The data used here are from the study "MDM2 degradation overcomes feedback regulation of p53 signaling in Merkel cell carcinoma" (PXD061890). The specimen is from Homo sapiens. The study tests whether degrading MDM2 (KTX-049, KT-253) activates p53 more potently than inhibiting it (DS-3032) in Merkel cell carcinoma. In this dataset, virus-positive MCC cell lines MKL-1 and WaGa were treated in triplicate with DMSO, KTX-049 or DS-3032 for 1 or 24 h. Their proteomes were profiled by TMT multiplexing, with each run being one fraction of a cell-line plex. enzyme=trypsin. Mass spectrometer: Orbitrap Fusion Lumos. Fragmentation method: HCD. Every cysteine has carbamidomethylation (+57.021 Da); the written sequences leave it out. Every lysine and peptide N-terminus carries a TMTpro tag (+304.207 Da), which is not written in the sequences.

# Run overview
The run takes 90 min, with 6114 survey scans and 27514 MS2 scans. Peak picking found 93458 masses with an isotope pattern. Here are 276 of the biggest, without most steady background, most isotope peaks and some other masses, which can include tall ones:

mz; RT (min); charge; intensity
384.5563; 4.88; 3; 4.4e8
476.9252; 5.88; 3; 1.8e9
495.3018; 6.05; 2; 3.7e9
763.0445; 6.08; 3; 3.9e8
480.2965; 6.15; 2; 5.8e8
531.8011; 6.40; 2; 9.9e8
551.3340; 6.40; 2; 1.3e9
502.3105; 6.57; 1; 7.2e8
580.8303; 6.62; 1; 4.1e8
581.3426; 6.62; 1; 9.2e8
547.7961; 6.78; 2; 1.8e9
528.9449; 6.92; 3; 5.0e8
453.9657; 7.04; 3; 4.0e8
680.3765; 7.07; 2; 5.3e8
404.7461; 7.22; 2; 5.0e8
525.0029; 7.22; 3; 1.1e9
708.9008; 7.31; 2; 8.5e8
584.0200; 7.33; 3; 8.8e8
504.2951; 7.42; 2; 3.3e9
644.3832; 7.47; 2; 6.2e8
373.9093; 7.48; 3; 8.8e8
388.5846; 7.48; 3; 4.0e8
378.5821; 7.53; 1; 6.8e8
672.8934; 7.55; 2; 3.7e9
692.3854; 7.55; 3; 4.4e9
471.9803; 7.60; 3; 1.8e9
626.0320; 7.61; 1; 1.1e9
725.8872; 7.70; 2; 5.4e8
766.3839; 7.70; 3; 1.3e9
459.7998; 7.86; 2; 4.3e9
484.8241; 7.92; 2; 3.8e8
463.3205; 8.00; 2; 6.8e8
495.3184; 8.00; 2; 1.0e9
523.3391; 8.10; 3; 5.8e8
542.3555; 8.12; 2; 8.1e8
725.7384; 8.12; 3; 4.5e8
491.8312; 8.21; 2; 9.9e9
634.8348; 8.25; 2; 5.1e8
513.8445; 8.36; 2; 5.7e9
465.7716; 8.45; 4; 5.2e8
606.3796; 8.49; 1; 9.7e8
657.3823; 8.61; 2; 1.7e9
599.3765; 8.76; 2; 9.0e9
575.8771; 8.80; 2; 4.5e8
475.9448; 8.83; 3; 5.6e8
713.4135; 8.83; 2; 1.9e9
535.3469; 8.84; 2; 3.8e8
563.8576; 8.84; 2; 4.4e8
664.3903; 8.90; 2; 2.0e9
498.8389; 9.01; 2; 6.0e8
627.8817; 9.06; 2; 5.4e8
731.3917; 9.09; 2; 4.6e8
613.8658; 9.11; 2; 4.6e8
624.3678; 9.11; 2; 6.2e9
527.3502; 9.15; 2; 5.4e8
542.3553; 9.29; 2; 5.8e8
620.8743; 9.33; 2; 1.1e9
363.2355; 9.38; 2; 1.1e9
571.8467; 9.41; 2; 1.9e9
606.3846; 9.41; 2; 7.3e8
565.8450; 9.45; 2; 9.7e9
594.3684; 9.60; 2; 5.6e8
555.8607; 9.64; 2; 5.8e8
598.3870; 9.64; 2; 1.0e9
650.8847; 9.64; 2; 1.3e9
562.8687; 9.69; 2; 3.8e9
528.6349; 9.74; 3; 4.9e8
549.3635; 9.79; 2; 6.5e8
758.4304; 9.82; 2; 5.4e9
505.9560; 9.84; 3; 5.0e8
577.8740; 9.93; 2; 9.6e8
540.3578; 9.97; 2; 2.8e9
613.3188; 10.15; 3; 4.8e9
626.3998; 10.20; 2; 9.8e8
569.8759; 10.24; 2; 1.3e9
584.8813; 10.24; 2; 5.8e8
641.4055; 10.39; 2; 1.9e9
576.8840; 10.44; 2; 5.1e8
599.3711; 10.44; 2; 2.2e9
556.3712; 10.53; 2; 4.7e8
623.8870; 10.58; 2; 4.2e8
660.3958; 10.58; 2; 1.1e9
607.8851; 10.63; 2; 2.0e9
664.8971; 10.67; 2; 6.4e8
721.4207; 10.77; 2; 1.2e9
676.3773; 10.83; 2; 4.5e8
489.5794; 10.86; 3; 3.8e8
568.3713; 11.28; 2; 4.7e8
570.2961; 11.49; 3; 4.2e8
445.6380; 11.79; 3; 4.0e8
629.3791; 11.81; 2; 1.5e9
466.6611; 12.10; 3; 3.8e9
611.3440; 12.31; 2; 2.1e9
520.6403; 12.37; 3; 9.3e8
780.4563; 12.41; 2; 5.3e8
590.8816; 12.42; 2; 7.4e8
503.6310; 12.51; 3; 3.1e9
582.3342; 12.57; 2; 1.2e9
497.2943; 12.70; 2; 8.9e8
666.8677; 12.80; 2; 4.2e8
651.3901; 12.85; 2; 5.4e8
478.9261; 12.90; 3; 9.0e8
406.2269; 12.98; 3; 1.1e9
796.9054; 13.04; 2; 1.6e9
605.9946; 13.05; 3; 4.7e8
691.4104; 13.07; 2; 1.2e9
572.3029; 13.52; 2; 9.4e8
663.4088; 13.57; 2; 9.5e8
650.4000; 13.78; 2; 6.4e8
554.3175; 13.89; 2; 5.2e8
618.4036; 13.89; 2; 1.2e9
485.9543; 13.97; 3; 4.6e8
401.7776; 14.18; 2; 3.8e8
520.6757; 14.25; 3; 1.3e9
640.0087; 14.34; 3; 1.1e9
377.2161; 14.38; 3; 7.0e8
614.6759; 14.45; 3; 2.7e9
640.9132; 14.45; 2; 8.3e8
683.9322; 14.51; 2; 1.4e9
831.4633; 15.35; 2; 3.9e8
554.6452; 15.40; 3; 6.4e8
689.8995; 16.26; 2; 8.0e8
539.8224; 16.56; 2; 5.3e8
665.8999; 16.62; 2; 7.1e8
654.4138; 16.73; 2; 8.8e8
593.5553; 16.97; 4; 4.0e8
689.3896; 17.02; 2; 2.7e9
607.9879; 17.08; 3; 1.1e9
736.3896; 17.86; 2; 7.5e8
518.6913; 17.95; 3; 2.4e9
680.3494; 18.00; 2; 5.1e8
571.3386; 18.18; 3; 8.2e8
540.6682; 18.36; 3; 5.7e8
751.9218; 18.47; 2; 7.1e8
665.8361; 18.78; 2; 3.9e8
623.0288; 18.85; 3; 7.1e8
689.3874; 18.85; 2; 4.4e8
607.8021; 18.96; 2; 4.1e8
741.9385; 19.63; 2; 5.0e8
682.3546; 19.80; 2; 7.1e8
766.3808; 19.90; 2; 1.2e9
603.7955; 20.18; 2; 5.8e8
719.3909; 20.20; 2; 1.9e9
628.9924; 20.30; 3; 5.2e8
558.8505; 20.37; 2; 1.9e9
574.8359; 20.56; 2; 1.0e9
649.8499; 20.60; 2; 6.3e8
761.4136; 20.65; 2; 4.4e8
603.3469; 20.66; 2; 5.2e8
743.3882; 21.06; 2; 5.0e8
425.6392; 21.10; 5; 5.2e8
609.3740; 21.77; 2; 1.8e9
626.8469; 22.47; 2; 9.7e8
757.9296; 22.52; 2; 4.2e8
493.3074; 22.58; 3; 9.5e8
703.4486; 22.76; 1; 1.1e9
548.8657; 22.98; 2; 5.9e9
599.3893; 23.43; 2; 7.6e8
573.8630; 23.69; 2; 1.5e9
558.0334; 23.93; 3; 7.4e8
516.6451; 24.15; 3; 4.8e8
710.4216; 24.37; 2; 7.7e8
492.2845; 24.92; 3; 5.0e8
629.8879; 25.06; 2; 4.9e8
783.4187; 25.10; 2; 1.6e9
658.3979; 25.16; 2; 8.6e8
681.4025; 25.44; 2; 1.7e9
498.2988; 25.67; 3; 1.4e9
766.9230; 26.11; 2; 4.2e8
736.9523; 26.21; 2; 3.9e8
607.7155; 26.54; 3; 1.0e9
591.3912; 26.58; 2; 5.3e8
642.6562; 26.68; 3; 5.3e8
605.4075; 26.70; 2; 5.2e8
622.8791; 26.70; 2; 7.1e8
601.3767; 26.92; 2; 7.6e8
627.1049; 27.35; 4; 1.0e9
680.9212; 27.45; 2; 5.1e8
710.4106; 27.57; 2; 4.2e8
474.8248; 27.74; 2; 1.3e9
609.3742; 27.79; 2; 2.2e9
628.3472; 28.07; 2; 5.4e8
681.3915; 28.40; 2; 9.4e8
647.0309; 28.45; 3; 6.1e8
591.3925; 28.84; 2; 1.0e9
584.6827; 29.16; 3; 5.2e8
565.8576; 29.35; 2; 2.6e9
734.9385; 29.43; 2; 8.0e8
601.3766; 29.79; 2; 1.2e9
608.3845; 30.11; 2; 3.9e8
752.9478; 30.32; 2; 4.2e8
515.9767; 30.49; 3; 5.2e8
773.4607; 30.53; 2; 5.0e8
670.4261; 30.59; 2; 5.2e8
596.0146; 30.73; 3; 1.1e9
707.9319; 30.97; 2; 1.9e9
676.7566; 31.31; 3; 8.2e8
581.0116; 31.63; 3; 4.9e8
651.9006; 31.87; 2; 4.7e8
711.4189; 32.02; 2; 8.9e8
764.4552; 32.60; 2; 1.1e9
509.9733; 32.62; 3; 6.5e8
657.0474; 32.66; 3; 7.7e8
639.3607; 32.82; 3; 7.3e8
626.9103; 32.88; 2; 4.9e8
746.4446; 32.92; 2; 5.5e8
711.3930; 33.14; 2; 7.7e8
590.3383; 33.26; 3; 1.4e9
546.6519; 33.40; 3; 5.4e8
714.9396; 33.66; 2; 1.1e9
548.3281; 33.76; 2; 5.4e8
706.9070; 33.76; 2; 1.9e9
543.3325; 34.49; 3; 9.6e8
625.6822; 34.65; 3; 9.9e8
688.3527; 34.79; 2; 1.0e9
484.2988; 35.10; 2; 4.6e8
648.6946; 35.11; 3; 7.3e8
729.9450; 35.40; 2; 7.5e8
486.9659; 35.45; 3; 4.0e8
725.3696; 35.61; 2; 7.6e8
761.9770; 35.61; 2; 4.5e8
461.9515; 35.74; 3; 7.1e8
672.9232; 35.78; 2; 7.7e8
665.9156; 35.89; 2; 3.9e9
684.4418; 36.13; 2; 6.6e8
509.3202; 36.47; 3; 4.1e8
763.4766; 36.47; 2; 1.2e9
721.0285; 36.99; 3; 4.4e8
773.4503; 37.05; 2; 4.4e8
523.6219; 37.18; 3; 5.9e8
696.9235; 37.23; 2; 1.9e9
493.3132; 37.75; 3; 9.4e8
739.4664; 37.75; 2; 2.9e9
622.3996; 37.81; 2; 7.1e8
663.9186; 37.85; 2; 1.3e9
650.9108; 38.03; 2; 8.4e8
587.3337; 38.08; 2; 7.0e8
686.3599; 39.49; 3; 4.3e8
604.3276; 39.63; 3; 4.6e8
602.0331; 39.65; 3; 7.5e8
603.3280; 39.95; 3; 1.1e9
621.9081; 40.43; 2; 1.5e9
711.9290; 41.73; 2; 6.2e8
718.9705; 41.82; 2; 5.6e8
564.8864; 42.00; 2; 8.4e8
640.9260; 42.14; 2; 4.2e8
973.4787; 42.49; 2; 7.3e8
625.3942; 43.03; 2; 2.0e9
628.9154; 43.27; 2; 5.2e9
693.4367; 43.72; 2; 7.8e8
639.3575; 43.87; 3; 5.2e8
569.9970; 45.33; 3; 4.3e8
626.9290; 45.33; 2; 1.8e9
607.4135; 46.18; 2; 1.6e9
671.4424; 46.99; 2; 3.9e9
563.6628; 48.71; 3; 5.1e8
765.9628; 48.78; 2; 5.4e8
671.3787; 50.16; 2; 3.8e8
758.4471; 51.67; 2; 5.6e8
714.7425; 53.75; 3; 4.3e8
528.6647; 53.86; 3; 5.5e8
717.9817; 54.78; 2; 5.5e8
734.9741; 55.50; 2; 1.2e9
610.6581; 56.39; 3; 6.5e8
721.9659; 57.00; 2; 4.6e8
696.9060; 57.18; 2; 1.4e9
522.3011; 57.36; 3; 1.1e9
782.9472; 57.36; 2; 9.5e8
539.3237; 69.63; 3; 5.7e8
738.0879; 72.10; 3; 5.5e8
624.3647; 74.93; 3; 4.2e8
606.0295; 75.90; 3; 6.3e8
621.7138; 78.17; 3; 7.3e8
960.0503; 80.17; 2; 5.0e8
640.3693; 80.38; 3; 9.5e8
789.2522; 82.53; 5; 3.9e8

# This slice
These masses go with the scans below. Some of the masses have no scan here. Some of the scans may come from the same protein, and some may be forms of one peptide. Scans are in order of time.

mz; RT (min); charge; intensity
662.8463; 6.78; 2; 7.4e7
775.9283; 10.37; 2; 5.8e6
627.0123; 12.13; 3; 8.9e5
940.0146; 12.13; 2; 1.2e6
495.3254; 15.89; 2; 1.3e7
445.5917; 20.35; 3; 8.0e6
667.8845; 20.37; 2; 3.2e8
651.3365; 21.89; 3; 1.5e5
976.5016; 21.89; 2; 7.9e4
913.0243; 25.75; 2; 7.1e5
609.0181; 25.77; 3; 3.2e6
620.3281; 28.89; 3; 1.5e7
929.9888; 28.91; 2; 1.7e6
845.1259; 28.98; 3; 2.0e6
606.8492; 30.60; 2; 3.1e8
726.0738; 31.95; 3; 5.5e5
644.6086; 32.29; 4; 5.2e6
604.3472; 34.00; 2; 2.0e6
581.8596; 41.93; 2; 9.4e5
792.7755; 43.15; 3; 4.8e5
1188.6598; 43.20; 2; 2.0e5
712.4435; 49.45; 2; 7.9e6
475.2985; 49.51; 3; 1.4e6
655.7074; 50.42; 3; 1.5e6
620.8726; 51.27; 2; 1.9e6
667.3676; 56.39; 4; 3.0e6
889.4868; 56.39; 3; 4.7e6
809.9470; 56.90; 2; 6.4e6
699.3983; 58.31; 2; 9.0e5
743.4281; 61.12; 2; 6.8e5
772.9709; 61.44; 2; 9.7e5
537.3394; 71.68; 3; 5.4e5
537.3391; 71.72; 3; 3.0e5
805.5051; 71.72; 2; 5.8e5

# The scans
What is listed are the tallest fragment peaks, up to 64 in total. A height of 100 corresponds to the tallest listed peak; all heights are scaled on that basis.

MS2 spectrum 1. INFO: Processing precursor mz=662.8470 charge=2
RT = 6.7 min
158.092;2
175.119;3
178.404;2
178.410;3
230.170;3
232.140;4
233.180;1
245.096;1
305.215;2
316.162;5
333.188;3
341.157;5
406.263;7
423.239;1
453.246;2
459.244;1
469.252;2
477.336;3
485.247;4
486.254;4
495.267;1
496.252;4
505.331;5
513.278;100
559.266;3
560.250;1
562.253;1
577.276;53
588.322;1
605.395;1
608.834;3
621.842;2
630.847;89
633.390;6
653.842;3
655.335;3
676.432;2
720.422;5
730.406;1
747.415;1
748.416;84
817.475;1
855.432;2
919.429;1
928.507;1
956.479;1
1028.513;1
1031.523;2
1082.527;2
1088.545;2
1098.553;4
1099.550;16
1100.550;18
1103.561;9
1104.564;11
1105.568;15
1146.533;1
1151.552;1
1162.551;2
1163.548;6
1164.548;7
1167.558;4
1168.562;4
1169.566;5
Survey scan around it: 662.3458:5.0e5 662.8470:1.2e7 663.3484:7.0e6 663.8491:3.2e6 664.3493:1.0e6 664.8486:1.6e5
Putative peptide: TVQDPM(ox)TGR
Confidence: high, 99%
Source protein: Ribosome biogenesis protein BOP1 (BOP1, Q14137)
Peak assignments: 158.092 = y1-NH3, 175.119 = y1, 232.140 = y2, 305.215 = cleaved tag, 316.162 = y3-NH3, 333.188 = y3, 406.263 = b1, 477.336 = a2, 505.331 = b2, 513.278 = y5-CH4SO, 559.266 = y5-H2O, 560.250 = y5-NH3, 577.276 = y5, 605.395 = a3, 630.847 = p-CH4SO²⁺, 633.390 = b3, 653.842 = p-H2O²⁺, 720.422 = a4, 730.406 = b4-H2O, 748.416 = b4, 855.432 = y8-CH4SO, 919.429 = y8, 928.507 = b6-CH4SO

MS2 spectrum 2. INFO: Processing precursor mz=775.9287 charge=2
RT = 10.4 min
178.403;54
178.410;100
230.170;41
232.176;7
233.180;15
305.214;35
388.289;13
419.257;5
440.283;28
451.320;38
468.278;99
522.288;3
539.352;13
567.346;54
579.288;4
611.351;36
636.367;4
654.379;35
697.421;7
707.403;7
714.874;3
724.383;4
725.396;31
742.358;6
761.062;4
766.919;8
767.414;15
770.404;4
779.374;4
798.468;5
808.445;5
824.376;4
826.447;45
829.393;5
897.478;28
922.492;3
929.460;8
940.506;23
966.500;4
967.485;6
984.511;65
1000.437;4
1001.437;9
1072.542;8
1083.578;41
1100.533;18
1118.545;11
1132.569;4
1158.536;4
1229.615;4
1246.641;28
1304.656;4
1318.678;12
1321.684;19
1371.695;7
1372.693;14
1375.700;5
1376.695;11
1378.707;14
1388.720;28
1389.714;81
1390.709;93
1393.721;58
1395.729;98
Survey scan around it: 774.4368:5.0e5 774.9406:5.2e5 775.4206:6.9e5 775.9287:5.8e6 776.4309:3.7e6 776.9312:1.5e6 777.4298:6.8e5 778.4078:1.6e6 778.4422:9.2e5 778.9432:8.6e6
Putative peptide: YVSATNCK
Confidence: high, 99%
Source protein: Lysyl oxidase homolog 1 (LOXL1, Q08397)
Peak assignments: 305.214 = cleaved tag, 440.283 = a1, 451.320 = y1, 468.278 = b1, 539.352 = a2, 567.346 = b2, 611.351 = y2, 636.367 = b3-H2O, 654.379 = b3, 707.403 = b4-H2O, 725.396 = y3, 766.919 = p-H2O²⁺, 767.414 = p-NH3²⁺, 808.445 = b5-H2O, 897.478 = y5, 922.492 = b6-H2O, 940.506 = b6, 966.500 = y6-H2O, 967.485 = y6-NH3, 984.511 = y6, 1072.542 = a7, 1083.578 = y7, 1100.533 = b7

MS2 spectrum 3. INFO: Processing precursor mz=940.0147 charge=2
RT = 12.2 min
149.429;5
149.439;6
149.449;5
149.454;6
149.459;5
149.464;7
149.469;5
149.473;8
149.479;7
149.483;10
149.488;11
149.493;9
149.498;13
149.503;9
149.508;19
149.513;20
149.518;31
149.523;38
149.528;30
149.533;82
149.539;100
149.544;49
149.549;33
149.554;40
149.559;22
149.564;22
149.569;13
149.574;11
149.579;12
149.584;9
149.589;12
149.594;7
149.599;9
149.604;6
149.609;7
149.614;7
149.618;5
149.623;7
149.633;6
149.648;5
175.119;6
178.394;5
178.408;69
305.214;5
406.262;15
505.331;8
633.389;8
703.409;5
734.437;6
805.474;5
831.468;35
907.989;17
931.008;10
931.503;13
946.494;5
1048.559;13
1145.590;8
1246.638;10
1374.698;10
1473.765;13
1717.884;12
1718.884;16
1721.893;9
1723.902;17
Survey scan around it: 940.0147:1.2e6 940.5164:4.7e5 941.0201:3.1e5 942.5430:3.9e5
Putative peptide: TVQTAQDQAGVTSIR
Confidence: high, 99%
Source protein: Unconventional myosin-XIX (MYO19, Q96H55)
Peak assignments: 175.119 = y1, 305.214 = cleaved tag, 406.262 = b1, 505.331 = b2, 633.389 = b3, 703.409 = y7, 734.437 = b4, 805.474 = b5, 831.468 = y8, 931.008 = p-H2O²⁺, 931.503 = p-NH3²⁺, 946.494 = y9, 1048.559 = b7, 1145.590 = y11, 1246.638 = y12, 1374.698 = y13, 1473.765 = y14

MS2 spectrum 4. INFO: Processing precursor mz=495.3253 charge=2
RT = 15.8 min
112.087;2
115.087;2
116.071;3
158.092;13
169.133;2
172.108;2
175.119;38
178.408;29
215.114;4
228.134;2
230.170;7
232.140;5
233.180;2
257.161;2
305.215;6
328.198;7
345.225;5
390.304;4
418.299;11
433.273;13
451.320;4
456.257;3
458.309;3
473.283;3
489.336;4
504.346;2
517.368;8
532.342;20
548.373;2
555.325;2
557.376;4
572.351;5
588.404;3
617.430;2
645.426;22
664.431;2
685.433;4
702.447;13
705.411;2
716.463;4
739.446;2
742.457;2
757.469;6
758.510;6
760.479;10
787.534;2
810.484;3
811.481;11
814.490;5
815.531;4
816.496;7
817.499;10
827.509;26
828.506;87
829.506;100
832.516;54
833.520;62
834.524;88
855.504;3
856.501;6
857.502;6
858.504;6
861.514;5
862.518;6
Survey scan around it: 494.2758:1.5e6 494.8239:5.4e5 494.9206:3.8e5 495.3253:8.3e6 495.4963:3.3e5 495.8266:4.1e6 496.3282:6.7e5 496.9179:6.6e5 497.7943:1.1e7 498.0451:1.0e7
Putative peptide: IGLGLGR
Confidence: fairly high, 90%
Source protein: V-type proton ATPase 116 kDa subunit a 3 (TCIRG1, Q13488)
Peak assignments: 112.087 = Imm-R-NH3, 158.092 = y1-NH3, 175.119 = y1, 215.114 = y2-NH3, 232.140 = y2, 305.215 = cleaved tag, 328.198 = y3-NH3, 345.225 = y3, 390.304 = a1, 418.299 = b1, 555.325 = y6-NH3, 572.351 = y6, 588.404 = b3, 617.430 = a4, 645.426 = b4, 758.510 = b5, 787.534 = a6, 815.531 = b6

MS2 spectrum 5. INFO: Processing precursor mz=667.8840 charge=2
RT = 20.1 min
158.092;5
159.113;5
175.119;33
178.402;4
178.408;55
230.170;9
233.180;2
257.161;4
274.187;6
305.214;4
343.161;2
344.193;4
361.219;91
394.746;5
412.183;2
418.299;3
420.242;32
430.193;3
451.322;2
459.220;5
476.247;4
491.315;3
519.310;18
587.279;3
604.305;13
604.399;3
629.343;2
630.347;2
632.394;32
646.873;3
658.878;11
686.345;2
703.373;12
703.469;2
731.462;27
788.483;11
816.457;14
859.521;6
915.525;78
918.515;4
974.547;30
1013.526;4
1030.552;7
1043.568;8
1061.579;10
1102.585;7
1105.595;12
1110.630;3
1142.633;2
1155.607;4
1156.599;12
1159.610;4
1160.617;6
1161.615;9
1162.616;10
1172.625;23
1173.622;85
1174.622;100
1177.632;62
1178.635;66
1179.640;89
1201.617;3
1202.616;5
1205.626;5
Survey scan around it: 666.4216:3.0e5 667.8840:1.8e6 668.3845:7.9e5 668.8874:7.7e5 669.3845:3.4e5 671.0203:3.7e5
Putative peptide: DVLVGADSVR
Confidence: high, 99%
Source protein: Synaptogyrin-2 (SYNGR2, O43760)
Peak assignments: 158.092 = y1-NH3, 175.119 = y1, 257.161 = y2-NH3, 274.187 = y2, 305.214 = cleaved tag, 343.161 = int(VGAD), 344.193 = y3-NH3, 361.219 = y3, 420.242 = b1, 459.220 = y4-NH3, 476.247 = y4, 491.315 = a2, 519.310 = b2, 587.279 = y6-NH3, 604.305 = y6, 604.399 = a3, 632.394 = b3, 658.878 = p-H2O²⁺, 686.345 = y7-NH3, 703.373 = y7, 703.469 = a4, 731.462 = b4, 788.483 = b5, 816.457 = y8, 859.521 = b6, 915.525 = y9, 974.547 = b7, 1043.568 = b8-H2O, 1061.579 = b8, 1142.633 = b9-H2O

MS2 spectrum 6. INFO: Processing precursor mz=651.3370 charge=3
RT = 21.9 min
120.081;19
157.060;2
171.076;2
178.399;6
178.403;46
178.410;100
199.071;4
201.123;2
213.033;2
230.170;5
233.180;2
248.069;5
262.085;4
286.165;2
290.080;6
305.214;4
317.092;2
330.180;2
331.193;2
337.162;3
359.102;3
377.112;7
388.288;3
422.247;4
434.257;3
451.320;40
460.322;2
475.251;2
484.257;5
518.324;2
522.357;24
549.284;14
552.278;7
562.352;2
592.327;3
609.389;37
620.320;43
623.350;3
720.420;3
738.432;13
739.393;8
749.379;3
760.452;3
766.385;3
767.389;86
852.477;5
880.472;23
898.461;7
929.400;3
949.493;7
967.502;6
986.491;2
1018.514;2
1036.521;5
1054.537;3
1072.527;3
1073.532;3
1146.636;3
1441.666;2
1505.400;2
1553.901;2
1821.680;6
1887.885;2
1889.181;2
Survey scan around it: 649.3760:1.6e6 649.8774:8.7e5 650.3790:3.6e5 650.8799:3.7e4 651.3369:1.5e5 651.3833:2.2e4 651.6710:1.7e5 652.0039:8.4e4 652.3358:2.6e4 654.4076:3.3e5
Putative peptide: EDAFISSCESAK
Confidence: high, 99%
Source protein: Lysosomal-trafficking regulator (LYST, Q99698)
Peak assignments: 120.081 = Imm-F, 201.123 = int(IS), 248.069 = int(SC), 262.085 = int(CE-CO), 290.080 = int(CE), 305.214 = cleaved tag, 359.102 = int(SCE-H2O), 377.112 = int(SCE), 434.257 = b1, 451.320 = y1, 522.357 = y2, 549.284 = b2, 592.327 = a3, 609.389 = y3, 620.320 = b3, 720.420 = y4-H2O, 738.432 = y4, 739.393 = a4, 749.379 = b4-H2O, 767.389 = b4, 852.477 = a5, 880.472 = b5, 898.461 = y5, 949.493 = b6-H2O, 967.502 = b6, 1036.521 = b7-H2O, 1054.537 = b7, 1072.527 = y7, 1073.532 = y7 isotope

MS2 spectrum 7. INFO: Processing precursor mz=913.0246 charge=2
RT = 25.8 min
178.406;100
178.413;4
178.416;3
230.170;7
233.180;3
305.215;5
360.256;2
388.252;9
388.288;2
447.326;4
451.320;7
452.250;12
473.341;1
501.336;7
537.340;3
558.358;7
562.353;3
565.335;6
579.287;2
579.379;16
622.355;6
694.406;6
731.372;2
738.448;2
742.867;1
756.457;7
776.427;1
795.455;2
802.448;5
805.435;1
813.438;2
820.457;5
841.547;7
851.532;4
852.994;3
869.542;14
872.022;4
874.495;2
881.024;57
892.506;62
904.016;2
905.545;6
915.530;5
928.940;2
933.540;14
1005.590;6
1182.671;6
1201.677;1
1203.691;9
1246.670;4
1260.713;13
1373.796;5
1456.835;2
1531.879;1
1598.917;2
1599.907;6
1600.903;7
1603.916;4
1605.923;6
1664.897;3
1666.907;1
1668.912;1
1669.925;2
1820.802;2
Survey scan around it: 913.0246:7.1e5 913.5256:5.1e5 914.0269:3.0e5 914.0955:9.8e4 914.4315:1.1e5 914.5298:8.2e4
Putative peptide: M(ox)IGPTIPTDQK
Confidence: high, 99%
Source protein: Mitochondrial nucleoid-associated protein 1 (MTNAP1, Q9BSJ5)
Peak assignments: 305.215 = cleaved tag, 451.320 = y1, 452.250 = b1, 501.336 = b2-CH4SO, 537.340 = a2, 558.358 = b3-CH4SO, 562.353 = y2-NH3, 565.335 = b2, 579.379 = y2, 622.355 = b3, 694.406 = y3, 756.457 = b5-CH4SO, 795.455 = y4, 802.448 = b5-H2O, 820.457 = b5, 869.542 = b6-CH4SO, 874.495 = y5-H2O, 881.024 = p-CH4SO²⁺, 892.506 = y5, 904.016 = p-H2O²⁺, 905.545 = a6, 915.530 = b6-H2O, 933.540 = b6, 1005.590 = y6, 1182.671 = b9-CH4SO, 1203.691 = y8, 1246.670 = b9, 1260.713 = y9, 1373.796 = y10

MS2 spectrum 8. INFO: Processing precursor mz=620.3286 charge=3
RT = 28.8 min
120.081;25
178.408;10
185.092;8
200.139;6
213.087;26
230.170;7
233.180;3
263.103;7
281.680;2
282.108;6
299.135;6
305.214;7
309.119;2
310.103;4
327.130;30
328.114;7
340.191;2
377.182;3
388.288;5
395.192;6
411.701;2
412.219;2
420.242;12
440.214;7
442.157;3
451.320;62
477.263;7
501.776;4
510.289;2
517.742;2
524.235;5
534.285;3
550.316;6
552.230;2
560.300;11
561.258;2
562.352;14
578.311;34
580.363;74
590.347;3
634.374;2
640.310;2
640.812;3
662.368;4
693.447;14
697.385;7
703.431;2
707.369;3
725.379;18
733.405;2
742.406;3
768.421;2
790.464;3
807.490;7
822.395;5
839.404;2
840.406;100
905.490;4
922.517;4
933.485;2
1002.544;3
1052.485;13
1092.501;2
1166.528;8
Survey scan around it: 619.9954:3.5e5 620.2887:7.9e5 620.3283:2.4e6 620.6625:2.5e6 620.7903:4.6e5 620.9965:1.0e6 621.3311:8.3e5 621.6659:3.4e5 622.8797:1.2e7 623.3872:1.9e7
Putative peptide: DGTFDPDNLEK
Confidence: high, 99%
Source protein: Large ribosomal subunit protein mL41 (MRPL41, Q8IXM3)
Peak assignments: 120.081 = Imm-F, 185.092 = int(DP-CO), 213.087 = int(DP), 263.103 = int(FD), 281.680 = y2-H2O²⁺, 305.214 = cleaved tag, 327.130 = int(PDN), 328.114 = int(DPD), 420.242 = b1, 440.214 = int(PDNL), 442.157 = int(DPDN), 451.320 = y1, 477.263 = b2, 501.776 = y6-NH3²⁺, 510.289 = y6²⁺, 550.316 = a3, 560.300 = b3-H2O, 562.352 = y2-H2O, 578.311 = b3, 580.363 = y2, 693.447 = y3, 697.385 = a4, 707.369 = b4-H2O, 725.379 = b4, 790.464 = y4-NH3, 807.490 = y4, 822.395 = b5-H2O, 840.406 = b5, 905.490 = y5-NH3, 922.517 = y5, 1002.544 = y6-NH3, 1052.485 = b7, 1166.528 = b8

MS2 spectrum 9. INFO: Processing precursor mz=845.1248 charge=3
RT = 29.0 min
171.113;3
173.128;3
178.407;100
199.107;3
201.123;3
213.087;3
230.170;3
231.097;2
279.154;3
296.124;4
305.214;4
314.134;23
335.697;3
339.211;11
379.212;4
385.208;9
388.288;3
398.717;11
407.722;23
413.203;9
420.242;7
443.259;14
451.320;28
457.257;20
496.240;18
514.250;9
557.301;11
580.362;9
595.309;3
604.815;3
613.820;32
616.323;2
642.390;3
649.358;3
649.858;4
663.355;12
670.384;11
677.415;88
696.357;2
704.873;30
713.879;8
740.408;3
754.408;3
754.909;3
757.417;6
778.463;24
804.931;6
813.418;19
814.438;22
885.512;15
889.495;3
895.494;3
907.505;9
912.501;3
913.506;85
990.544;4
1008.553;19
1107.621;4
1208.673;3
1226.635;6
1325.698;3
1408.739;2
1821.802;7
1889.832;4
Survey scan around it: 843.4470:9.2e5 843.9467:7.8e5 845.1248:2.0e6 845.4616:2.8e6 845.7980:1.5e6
Putative peptide: DHLSGVPTDVTVTETPEK
Confidence: high, 99%
Source protein: Mitochondrial nucleoid-associated protein 1 (MTNAP1, Q9BSJ5)
Peak assignments: 171.113 = int(PT-CO), 173.128 = int(LS-CO), 199.107 = int(PT), 201.123 = int(LS), 213.087 = int(TE-H2O), 231.097 = int(TE), 279.154 = b2²⁺, 296.124 = int(PTD-H2O), 305.214 = cleaved tag, 314.134 = int(PTD), 335.697 = b3²⁺, 339.211 = y3²⁺, 379.212 = b4²⁺, 398.717 = b5-H2O²⁺, 407.722 = b5²⁺, 413.203 = int(VPTD), 420.242 = b1, 451.320 = y1, 457.257 = b6²⁺, 514.250 = int(PTDVT), 557.301 = b2, 580.362 = y2, 604.815 = b9-H2O²⁺, 613.820 = b9²⁺, 642.390 = a3, 663.355 = b10²⁺, 670.384 = b3, 677.415 = y3, 704.873 = b11-H2O²⁺, 713.879 = b11²⁺, 754.408 = b12-H2O²⁺, 754.909 = b12-H2O²⁺ isotope, 757.417 = b4, 778.463 = y4, 804.931 = b13-H2O²⁺, 814.438 = b5, 885.512 = a6, 889.495 = y5-H2O, 895.494 = b6-H2O, 907.505 = y5, 913.506 = b6, 990.544 = y6-H2O, 1008.553 = y6, 1107.621 = y7, 1208.673 = y8, 1226.635 = b9, 1325.698 = b10, 1408.739 = b11-H2O

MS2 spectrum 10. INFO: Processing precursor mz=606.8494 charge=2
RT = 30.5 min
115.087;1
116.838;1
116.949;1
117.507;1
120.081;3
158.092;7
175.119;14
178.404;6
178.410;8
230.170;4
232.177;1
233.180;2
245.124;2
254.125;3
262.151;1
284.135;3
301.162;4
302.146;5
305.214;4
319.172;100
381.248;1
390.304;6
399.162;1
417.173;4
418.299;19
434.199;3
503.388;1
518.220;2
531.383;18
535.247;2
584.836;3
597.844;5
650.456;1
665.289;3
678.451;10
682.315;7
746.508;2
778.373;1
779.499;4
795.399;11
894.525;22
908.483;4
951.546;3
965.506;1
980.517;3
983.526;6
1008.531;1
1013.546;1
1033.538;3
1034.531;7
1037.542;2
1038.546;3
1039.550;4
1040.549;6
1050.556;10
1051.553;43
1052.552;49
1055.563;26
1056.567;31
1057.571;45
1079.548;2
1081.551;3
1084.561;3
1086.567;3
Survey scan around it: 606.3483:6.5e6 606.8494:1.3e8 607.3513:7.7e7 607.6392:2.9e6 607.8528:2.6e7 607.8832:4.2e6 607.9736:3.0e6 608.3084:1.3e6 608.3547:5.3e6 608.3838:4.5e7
Putative peptide: LIFTDGSR
Confidence: high, 99%
Source protein: Phosphoglucomutase-1 (PGM1, P36871)
Peak assignments: 120.081 = Imm-F, 158.092 = y1-NH3, 175.119 = y1, 245.124 = y2-NH3, 262.151 = y2, 301.162 = y3-H2O, 302.146 = y3-NH3, 305.214 = cleaved tag, 319.172 = y3, 390.304 = a1, 417.173 = y4-NH3, 418.299 = b1, 434.199 = y4, 503.388 = a2, 518.220 = y5-NH3, 531.383 = b2, 535.247 = y5, 597.844 = p-H2O²⁺, 650.456 = a3, 665.289 = y6-NH3, 678.451 = b3, 682.315 = y6, 778.373 = y7-NH3, 779.499 = b4, 795.399 = y7, 894.525 = b5, 951.546 = b6

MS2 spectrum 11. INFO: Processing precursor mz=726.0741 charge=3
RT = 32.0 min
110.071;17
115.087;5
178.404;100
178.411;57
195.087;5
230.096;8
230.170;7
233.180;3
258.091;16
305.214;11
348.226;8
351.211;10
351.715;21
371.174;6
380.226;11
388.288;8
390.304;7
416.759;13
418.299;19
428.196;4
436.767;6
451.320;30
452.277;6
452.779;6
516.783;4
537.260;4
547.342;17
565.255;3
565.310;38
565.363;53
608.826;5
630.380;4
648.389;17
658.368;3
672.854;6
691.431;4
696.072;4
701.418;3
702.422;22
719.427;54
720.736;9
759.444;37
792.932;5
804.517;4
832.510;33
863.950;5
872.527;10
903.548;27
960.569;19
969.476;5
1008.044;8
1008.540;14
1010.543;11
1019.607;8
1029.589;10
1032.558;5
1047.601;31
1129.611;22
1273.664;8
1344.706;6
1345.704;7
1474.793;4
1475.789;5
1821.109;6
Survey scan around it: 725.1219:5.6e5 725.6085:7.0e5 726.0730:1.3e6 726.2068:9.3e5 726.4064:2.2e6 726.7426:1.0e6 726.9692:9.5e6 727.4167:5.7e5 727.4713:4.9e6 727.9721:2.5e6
Putative peptide: IETALAGSPCLGHNK
Confidence: high, 99%
Source protein: Unconventional myosin-XIX (MYO19, Q96H55)
Peak assignments: 110.071 = Imm-H, 195.087 = int(GH), 230.096 = int(PC-CO), 258.091 = int(PC), 305.214 = cleaved tag, 351.715 = y3²⁺, 371.174 = int(PCL), 380.226 = y4²⁺, 390.304 = a1, 418.299 = b1, 428.196 = int(PCLG), 436.767 = y5²⁺, 451.320 = y1, 516.783 = y6²⁺, 547.342 = b2, 565.255 = int(PCLGH), 565.310 = y7²⁺, 565.363 = y2, 608.826 = y8²⁺, 630.380 = b3-H2O, 648.389 = b3, 672.854 = y10²⁺, 691.431 = a4, 701.418 = b4-H2O, 702.422 = y3, 719.427 = b4, 759.444 = y4, 804.517 = a5, 832.510 = b5, 872.527 = y5, 903.548 = b6, 960.569 = b7, 1019.607 = a8, 1029.589 = b8-H2O, 1032.558 = y6, 1047.601 = b8, 1129.611 = y7, 1273.664 = y9, 1344.706 = y10, 1345.704 = y10 isotope, 1474.793 = b12, 1475.789 = b12 isotope

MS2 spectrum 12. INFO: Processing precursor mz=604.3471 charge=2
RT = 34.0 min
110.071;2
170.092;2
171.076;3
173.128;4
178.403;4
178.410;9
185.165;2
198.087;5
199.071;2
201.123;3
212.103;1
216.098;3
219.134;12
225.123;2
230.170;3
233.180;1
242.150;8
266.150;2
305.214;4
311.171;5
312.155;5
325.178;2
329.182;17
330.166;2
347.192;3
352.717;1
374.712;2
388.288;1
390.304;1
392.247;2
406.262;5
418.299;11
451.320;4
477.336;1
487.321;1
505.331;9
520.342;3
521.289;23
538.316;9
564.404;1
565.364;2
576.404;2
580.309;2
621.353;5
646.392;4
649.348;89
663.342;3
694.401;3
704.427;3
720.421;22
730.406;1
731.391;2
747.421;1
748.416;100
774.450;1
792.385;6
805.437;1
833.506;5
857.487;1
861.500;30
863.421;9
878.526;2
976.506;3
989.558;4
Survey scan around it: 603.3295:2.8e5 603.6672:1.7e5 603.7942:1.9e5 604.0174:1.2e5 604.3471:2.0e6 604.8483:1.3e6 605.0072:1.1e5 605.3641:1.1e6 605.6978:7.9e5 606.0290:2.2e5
Putative peptide: TDQVIQSL
Confidence: high, 99%
Source protein: Ubiquitin-conjugating enzyme E2 L3 (UBE2L3, P68036) (or a close relative)
Peak assignments: 198.087 = int(QS-H2O), 201.123 = y2-H2O, 216.098 = int(QS), 219.134 = y2, 242.150 = int(IQ), 305.214 = cleaved tag, 329.182 = y3-H2O, 330.166 = y3-NH3, 347.192 = y3, 406.262 = b1, 521.289 = b2, 621.353 = a3, 649.348 = b3, 720.421 = a4, 730.406 = b4-H2O, 731.391 = b4-NH3, 748.416 = b4, 833.506 = a5, 861.500 = b5, 989.558 = b6

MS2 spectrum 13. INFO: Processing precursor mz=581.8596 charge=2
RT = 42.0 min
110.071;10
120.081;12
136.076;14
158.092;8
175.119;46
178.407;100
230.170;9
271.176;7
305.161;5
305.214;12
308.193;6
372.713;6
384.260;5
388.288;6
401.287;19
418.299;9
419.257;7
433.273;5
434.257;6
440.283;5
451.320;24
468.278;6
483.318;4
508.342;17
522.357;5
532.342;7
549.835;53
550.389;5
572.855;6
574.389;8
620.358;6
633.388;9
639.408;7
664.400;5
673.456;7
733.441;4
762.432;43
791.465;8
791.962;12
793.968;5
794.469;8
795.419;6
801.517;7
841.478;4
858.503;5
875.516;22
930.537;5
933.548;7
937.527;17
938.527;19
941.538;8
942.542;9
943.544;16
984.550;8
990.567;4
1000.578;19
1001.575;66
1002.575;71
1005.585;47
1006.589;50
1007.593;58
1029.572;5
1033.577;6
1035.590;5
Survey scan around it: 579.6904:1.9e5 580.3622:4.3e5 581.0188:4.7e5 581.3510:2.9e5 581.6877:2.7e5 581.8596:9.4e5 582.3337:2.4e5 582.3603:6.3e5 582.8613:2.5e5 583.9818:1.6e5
Putative peptide: NLTELLR
Confidence: fairly high, 90%
Source protein: Lysosomal-trafficking regulator (LYST, Q99698)
Peak assignments: 158.092 = y1-NH3, 175.119 = y1, 271.176 = y2-NH3, 305.214 = cleaved tag, 384.260 = y3-NH3, 401.287 = y3, 419.257 = b1, 532.342 = b2, 572.855 = p-H2O²⁺, 633.388 = b3, 762.432 = b4, 875.516 = b5

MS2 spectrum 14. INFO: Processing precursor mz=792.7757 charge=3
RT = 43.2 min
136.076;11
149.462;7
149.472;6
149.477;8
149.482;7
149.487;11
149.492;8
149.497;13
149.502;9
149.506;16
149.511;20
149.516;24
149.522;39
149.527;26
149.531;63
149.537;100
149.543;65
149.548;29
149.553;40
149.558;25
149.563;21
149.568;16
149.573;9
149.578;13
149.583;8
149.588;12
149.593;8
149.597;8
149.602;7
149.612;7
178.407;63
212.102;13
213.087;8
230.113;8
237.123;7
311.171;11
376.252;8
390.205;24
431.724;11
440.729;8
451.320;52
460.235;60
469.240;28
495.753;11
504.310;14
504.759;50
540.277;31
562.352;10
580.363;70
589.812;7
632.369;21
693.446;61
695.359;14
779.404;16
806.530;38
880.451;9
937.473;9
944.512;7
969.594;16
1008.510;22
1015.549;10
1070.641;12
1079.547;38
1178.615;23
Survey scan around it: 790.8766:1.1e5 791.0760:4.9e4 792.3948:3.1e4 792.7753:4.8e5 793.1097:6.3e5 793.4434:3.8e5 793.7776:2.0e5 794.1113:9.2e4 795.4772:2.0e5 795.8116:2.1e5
Putative peptide: AQQM(ox)TGAAVQTYLLEK
Confidence: high, 99%
Source protein: Unconventional myosin-XIX (MYO19, Q96H55)
Peak assignments: 136.076 = Imm-Y, 212.102 = int(TGA-H2O), 230.113 = int(TGA), 376.252 = b1, 451.320 = y1, 504.310 = b2, 562.352 = y2-H2O, 580.363 = y2, 632.369 = b3, 693.446 = y3, 779.404 = b4, 806.530 = y4, 880.451 = b5, 937.473 = b6, 944.512 = b7-CH4SO, 969.594 = y5, 1008.510 = b7, 1015.549 = b8-CH4SO, 1070.641 = y6, 1079.547 = b8, 1178.615 = b9

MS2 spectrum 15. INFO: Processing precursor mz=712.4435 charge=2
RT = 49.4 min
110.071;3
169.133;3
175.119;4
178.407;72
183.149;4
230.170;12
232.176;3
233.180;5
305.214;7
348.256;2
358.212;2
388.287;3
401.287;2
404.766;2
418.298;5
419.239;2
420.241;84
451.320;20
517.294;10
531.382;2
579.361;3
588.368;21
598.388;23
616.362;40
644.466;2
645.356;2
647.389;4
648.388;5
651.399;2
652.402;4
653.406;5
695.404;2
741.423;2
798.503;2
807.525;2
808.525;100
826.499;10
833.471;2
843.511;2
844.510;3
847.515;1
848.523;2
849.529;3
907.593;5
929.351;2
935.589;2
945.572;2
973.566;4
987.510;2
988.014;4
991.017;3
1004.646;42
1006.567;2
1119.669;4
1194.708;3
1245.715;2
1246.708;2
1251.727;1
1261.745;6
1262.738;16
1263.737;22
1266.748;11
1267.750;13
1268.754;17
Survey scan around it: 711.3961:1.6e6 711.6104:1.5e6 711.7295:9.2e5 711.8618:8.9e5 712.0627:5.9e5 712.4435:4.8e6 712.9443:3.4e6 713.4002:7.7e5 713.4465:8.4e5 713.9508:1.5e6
Putative peptide: DPVPLFK
Confidence: fairly high, 95%
Source protein: Large ribosomal subunit protein bL28m (MRPL28, Q13084)
Peak assignments: 305.214 = cleaved tag, 358.212 = int(PLF), 404.766 = y4²⁺, 420.241 = b1, 451.320 = y1, 517.294 = b2, 588.368 = a3, 598.388 = y2, 616.362 = b3, 695.404 = b4-H2O, 798.503 = a5, 808.525 = y4, 826.499 = b5, 907.593 = y5, 945.572 = a6, 973.566 = b6, 1004.646 = y6

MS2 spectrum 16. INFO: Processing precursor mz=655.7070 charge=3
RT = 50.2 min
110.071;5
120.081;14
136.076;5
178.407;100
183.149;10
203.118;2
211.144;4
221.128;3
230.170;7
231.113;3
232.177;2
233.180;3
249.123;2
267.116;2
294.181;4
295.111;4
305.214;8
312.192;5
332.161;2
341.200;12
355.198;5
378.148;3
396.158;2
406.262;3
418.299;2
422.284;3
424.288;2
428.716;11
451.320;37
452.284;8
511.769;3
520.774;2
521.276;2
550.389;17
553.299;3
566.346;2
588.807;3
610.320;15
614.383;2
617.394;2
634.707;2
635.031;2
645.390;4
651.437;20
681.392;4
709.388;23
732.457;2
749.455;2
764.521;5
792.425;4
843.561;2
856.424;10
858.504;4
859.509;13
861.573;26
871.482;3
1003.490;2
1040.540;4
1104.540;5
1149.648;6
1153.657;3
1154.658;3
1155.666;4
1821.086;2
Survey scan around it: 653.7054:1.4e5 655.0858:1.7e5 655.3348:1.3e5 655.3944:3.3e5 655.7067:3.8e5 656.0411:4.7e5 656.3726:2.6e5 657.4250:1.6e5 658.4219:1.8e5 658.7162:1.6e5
Putative peptide: TM(ox)GVM(ox)FTPLTVK
Confidence: high, 99%
Source protein: Eukaryotic translation initiation factor 3 subunit F (EIF3F, O00303)
Peak assignments: 120.081 = Imm-F, 294.181 = int(TPL-H2O), 305.214 = cleaved tag, 312.192 = int(TPL), 378.148 = int(M(ox)FT-H2O), 396.158 = int(M(ox)FT), 406.262 = b1, 422.284 = y5-H2O²⁺, 451.320 = y1, 550.389 = y2, 553.299 = b2, 610.320 = b3, 645.390 = b4-CH4SO, 651.437 = y3, 681.392 = a4, 709.388 = b4, 764.521 = y4, 792.425 = b5-CH4SO, 843.561 = y5-H2O, 856.424 = b5, 861.573 = y5, 1003.490 = b6, 1040.540 = b7-CH4SO, 1104.540 = b7

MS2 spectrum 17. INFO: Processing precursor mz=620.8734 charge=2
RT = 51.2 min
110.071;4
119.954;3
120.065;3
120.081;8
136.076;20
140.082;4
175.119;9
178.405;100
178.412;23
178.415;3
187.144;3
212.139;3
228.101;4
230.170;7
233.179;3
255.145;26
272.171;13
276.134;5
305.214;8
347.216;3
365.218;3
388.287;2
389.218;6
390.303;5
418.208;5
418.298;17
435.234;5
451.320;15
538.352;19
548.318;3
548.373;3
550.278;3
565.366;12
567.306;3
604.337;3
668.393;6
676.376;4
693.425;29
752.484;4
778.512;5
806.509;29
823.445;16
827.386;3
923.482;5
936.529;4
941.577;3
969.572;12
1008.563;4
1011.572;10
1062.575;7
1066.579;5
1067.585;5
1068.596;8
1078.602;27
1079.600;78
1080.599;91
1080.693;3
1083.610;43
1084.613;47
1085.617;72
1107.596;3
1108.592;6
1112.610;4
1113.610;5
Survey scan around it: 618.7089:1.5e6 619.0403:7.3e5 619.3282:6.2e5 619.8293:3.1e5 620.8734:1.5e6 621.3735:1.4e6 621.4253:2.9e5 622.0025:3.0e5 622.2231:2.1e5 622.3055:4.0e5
Putative peptide: LFQLYPR
Confidence: high, 99%
Source protein: Large ribosomal subunit protein mL41 (MRPL41, Q8IXM3)
Peak assignments: 120.081 = Imm-F, 136.076 = Imm-Y, 175.119 = y1, 255.145 = y2-NH3, 272.171 = y2, 305.214 = cleaved tag, 389.218 = int(FQL), 390.303 = a1, 418.208 = y3-NH3, 418.298 = b1, 435.234 = y3, 548.318 = y4, 565.366 = b2, 676.376 = y5, 693.425 = b3, 778.512 = a4, 806.509 = b4, 823.445 = y6, 941.577 = a5, 969.572 = b5

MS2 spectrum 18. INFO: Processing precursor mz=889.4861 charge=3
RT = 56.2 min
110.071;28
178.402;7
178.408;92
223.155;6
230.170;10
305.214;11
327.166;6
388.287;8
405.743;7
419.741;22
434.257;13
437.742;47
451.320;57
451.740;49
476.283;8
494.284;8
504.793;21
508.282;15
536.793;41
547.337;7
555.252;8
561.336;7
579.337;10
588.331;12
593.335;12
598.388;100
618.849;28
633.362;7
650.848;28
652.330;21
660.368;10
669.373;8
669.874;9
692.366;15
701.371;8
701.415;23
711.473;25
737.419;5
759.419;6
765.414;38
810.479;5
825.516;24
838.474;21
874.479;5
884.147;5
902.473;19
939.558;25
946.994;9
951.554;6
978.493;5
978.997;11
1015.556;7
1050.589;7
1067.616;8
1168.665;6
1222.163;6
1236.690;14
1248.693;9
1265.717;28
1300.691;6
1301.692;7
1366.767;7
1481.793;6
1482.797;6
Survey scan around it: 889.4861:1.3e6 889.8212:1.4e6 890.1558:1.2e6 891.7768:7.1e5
Putative peptide: EAM(ox)LHLGIDTPTQNNIFK
Confidence: high, 99%
Source protein: Unconventional myosin-XIX (MYO19, Q96H55)
Peak assignments: 110.071 = Imm-H, 305.214 = cleaved tag, 327.166 = int(PTQ), 434.257 = b1, 451.320 = y1, 451.740 = b5²⁺, 508.282 = b6²⁺, 536.793 = b7²⁺, 555.252 = int(PTQNN), 588.331 = b3-CH4SO, 593.335 = b8²⁺, 598.388 = y2, 633.362 = y8²⁺, 650.848 = b9²⁺, 652.330 = b3, 692.366 = b10-H2O²⁺, 701.371 = b10²⁺, 701.415 = b4-CH4SO, 711.473 = y3, 737.419 = a4, 765.414 = b4, 825.516 = y4, 838.474 = b5-CH4SO, 874.479 = y13-NH3²⁺, 902.473 = b5, 939.558 = y5, 951.554 = b6-CH4SO, 978.493 = b15²⁺, 978.997 = b15²⁺ isotope, 1015.556 = b6, 1050.589 = y6-NH3, 1067.616 = y6, 1168.665 = y7, 1236.690 = b9-CH4SO, 1248.693 = y8-NH3, 1265.717 = y8, 1300.691 = b9, 1301.692 = b9 isotope, 1366.767 = y9, 1481.793 = y10, 1482.797 = y10 isotope

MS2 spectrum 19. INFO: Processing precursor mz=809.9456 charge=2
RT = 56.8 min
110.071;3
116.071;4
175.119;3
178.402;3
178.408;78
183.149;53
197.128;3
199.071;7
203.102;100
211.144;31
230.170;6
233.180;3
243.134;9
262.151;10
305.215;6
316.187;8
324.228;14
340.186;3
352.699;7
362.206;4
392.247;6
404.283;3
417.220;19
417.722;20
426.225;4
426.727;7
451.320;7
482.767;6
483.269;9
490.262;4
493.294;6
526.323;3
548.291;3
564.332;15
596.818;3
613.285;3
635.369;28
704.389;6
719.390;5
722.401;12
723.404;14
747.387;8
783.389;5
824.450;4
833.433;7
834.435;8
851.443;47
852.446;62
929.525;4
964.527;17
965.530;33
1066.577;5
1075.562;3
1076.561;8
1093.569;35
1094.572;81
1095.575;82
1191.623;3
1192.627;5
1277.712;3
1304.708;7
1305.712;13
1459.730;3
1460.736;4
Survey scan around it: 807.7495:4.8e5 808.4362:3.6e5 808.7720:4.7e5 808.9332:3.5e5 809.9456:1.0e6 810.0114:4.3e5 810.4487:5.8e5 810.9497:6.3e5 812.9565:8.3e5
Putative peptide: STAASELEPLLPS
Confidence: high, 99%
Source protein: Lysosomal amino acid transporter 1 homolog (SLC66A1, Q6ZP29)
Peak assignments: 203.102 = y2, 305.215 = cleaved tag, 316.187 = y3, 324.228 = int(PLL), 340.186 = int(LEP), 392.247 = b1, 493.294 = b2, 526.323 = y5, 564.332 = b3, 635.369 = b4, 704.389 = b5-H2O, 722.401 = b5, 833.433 = b6-H2O, 851.443 = b6, 964.527 = b7, 1075.562 = b8-H2O, 1093.569 = b8

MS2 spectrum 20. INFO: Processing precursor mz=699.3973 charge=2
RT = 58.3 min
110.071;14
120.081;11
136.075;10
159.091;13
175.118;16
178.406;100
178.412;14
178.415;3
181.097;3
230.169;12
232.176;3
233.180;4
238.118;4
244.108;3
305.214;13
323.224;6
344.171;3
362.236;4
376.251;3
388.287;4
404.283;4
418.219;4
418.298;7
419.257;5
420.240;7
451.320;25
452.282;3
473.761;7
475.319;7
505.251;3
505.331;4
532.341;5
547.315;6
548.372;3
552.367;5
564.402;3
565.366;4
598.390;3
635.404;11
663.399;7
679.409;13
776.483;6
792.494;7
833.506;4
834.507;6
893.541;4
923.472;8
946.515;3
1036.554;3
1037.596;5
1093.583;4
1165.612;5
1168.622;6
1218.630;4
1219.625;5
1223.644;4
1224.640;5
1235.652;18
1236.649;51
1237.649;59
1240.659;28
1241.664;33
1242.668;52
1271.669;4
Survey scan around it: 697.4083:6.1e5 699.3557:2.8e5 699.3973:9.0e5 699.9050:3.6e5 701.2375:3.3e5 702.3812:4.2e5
Putative peptide: GIGFLTSGWR
Confidence: fairly high, 90%
Source protein: Large ribosomal subunit protein mL41 (MRPL41, Q8IXM3)
Peak assignments: 120.081 = Imm-F, 159.091 = Imm-W, 175.118 = y1, 305.214 = cleaved tag, 344.171 = y2-NH3, 362.236 = b1, 418.219 = y3, 475.319 = b2, 505.251 = y4, 532.341 = b3, 679.409 = b4, 792.494 = b5, 893.541 = b6, 923.472 = y8, 1036.554 = y9, 1037.596 = b8

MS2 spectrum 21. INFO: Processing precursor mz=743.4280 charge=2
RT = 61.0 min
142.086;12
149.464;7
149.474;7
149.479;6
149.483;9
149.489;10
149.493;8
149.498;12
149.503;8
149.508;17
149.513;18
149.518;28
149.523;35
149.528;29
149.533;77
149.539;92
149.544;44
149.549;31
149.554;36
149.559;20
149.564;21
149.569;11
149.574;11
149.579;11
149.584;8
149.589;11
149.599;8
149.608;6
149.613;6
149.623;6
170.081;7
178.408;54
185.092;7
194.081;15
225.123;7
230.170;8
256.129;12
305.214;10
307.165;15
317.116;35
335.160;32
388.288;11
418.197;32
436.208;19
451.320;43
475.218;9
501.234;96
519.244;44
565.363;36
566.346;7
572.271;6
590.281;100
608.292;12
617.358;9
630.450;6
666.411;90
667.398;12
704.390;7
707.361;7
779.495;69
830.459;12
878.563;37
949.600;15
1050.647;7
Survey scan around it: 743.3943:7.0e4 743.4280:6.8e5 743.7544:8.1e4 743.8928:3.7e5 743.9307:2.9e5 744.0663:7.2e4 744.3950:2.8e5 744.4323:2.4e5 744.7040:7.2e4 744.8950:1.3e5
Putative peptide: unknown

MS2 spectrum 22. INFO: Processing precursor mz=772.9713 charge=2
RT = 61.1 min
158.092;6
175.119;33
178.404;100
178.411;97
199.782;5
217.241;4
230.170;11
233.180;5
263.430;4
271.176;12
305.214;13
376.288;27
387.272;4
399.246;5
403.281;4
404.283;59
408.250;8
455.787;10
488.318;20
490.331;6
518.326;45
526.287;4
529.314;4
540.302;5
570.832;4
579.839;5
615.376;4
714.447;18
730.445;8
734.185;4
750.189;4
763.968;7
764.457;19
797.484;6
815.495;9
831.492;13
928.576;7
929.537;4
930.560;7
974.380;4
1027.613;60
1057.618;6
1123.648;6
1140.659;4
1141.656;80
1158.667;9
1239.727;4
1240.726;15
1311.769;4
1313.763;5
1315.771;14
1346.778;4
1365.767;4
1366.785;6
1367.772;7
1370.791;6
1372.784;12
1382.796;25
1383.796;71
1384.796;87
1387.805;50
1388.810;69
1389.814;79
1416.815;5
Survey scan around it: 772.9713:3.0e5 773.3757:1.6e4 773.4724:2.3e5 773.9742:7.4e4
Putative peptide: VNPVTLETVLR
Confidence: high, 99%
Source protein: Unconventional myosin-XIX (MYO19, Q96H55)
Peak assignments: 158.092 = y1-NH3, 175.119 = y1, 271.176 = y2-NH3, 305.214 = cleaved tag, 376.288 = a1, 387.272 = y3, 404.283 = b1, 488.318 = y4, 490.331 = a2, 518.326 = b2, 540.302 = int(PVTLE), 615.376 = b3, 714.447 = b4, 730.445 = y6, 763.968 = p-H2O²⁺, 764.457 = p-NH3²⁺, 797.484 = b5-H2O, 815.495 = b5, 831.492 = y7, 928.576 = b6, 930.560 = y8, 1027.613 = y9, 1057.618 = b7, 1123.648 = y10-H2O, 1140.659 = b8-H2O, 1141.656 = y10, 1158.667 = b8, 1239.727 = b9-H2O

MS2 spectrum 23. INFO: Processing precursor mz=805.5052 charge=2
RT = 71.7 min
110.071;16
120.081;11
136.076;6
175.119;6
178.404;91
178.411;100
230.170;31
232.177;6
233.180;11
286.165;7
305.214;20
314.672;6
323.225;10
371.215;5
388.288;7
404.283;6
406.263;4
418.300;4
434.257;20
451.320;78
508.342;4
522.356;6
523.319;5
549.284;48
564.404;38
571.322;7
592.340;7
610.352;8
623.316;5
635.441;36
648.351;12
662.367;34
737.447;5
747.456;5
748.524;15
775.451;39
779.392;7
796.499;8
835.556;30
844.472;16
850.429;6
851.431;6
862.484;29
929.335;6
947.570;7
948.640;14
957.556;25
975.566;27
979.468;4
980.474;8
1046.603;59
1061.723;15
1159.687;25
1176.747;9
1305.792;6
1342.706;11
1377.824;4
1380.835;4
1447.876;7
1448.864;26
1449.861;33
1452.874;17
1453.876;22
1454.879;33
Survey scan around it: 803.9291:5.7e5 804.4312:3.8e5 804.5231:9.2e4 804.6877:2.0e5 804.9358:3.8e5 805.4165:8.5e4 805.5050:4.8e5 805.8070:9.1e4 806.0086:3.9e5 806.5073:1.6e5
Putative peptide: EDLLSLAIK
Confidence: high, 99%
Source protein: Lysosomal-trafficking regulator (LYST, Q99698)
Peak assignments: 305.214 = cleaved tag, 406.263 = a1, 434.257 = b1, 451.320 = y1, 522.356 = y7-H2O²⁺, 549.284 = b2, 564.404 = y2, 635.441 = y3, 662.367 = b3, 747.456 = a4, 748.524 = y4, 775.451 = b4, 796.499 = p-H2O²⁺, 835.556 = y5, 844.472 = b5-H2O, 862.484 = b5, 947.570 = a6, 948.640 = y6, 957.556 = b6-H2O, 975.566 = b6, 1046.603 = b7, 1061.723 = y7, 1159.687 = b8, 1176.747 = y8

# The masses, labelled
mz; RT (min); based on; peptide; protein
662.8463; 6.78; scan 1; TVQDPM(ox)TGR; BOP1
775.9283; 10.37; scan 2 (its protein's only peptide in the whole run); YVSATNCK; LOXL1 (rests on one peptide)
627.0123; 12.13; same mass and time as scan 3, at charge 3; TVQTAQDQAGVTSIR; MYO19
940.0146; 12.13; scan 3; TVQTAQDQAGVTSIR; MYO19
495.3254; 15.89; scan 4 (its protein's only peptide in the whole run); IGLGLGR; TCIRG1 (rests on one peptide)
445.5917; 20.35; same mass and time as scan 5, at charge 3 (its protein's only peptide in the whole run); DVLVGADSVR; SYNGR2 (rests on one peptide)
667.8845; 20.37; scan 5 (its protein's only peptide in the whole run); DVLVGADSVR; SYNGR2 (rests on one peptide)
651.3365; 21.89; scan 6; EDAFISSCESAK; LYST
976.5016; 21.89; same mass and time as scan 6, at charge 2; EDAFISSCESAK; LYST
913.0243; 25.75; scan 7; M(ox)IGPTIPTDQK; MTNAP1
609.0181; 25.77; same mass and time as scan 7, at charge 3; M(ox)IGPTIPTDQK; MTNAP1
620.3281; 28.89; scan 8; DGTFDPDNLEK; MRPL41
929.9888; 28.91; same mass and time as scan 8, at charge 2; DGTFDPDNLEK; MRPL41
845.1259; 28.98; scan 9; DHLSGVPTDVTVTETPEK; MTNAP1
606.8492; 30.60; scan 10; LIFTDGSR; PGM1
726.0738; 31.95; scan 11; IETALAGSPCLGHNK; MYO19
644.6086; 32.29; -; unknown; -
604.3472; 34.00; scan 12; TDQVIQSL; UBE2L3 (or a close relative)
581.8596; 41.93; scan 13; NLTELLR; LYST
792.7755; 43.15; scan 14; AQQM(ox)TGAAVQTYLLEK; MYO19
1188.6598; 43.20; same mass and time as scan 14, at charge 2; AQQM(ox)TGAAVQTYLLEK; MYO19
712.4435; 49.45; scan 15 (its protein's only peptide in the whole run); DPVPLFK; MRPL28 (rests on one peptide)
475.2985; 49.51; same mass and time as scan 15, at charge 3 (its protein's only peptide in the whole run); DPVPLFK; MRPL28 (rests on one peptide)
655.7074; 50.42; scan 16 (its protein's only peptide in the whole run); TM(ox)GVM(ox)FTPLTVK; EIF3F (rests on one peptide)
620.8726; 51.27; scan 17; LFQLYPR; MRPL41
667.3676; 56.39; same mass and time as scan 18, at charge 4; EAM(ox)LHLGIDTPTQNNIFK; MYO19
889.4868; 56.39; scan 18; EAM(ox)LHLGIDTPTQNNIFK; MYO19
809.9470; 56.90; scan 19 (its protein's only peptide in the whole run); STAASELEPLLPS; SLC66A1 (rests on one peptide)
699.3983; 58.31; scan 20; GIGFLTSGWR; MRPL41
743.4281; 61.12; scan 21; unknown; -
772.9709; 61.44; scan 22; VNPVTLETVLR; MYO19
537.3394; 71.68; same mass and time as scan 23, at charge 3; EDLLSLAIK; LYST
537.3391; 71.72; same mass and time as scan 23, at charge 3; EDLLSLAIK; LYST
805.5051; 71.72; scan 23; EDLLSLAIK; LYST

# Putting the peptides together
- Scans 3, 11, 14, 18 and 22: 5 peptides of Unconventional myosin-XIX (MYO19, Q96H55). These scans cover residues 43-53, 207-222, 281-298, 506-520 and 901-915 of its 970 residues.
- Scans 6, 13 and 23: 3 peptides of Lysosomal-trafficking regulator (LYST, Q99698). These scans cover residues 352-358, 1036-1044 and 2161-2172 of its 3801 residues.
- Scans 7 and 9: 2 peptides of Mitochondrial nucleoid-associated protein 1 (MTNAP1, Q9BSJ5). These scans cover residues 30-40 and 256-273 of its 609 residues.
- Scans 8, 17 and 20: 3 peptides of Large ribosomal subunit protein mL41 (MRPL41, Q8IXM3). These scans cover residues 40-49, 106-116 and 127-133 of its 137 residues.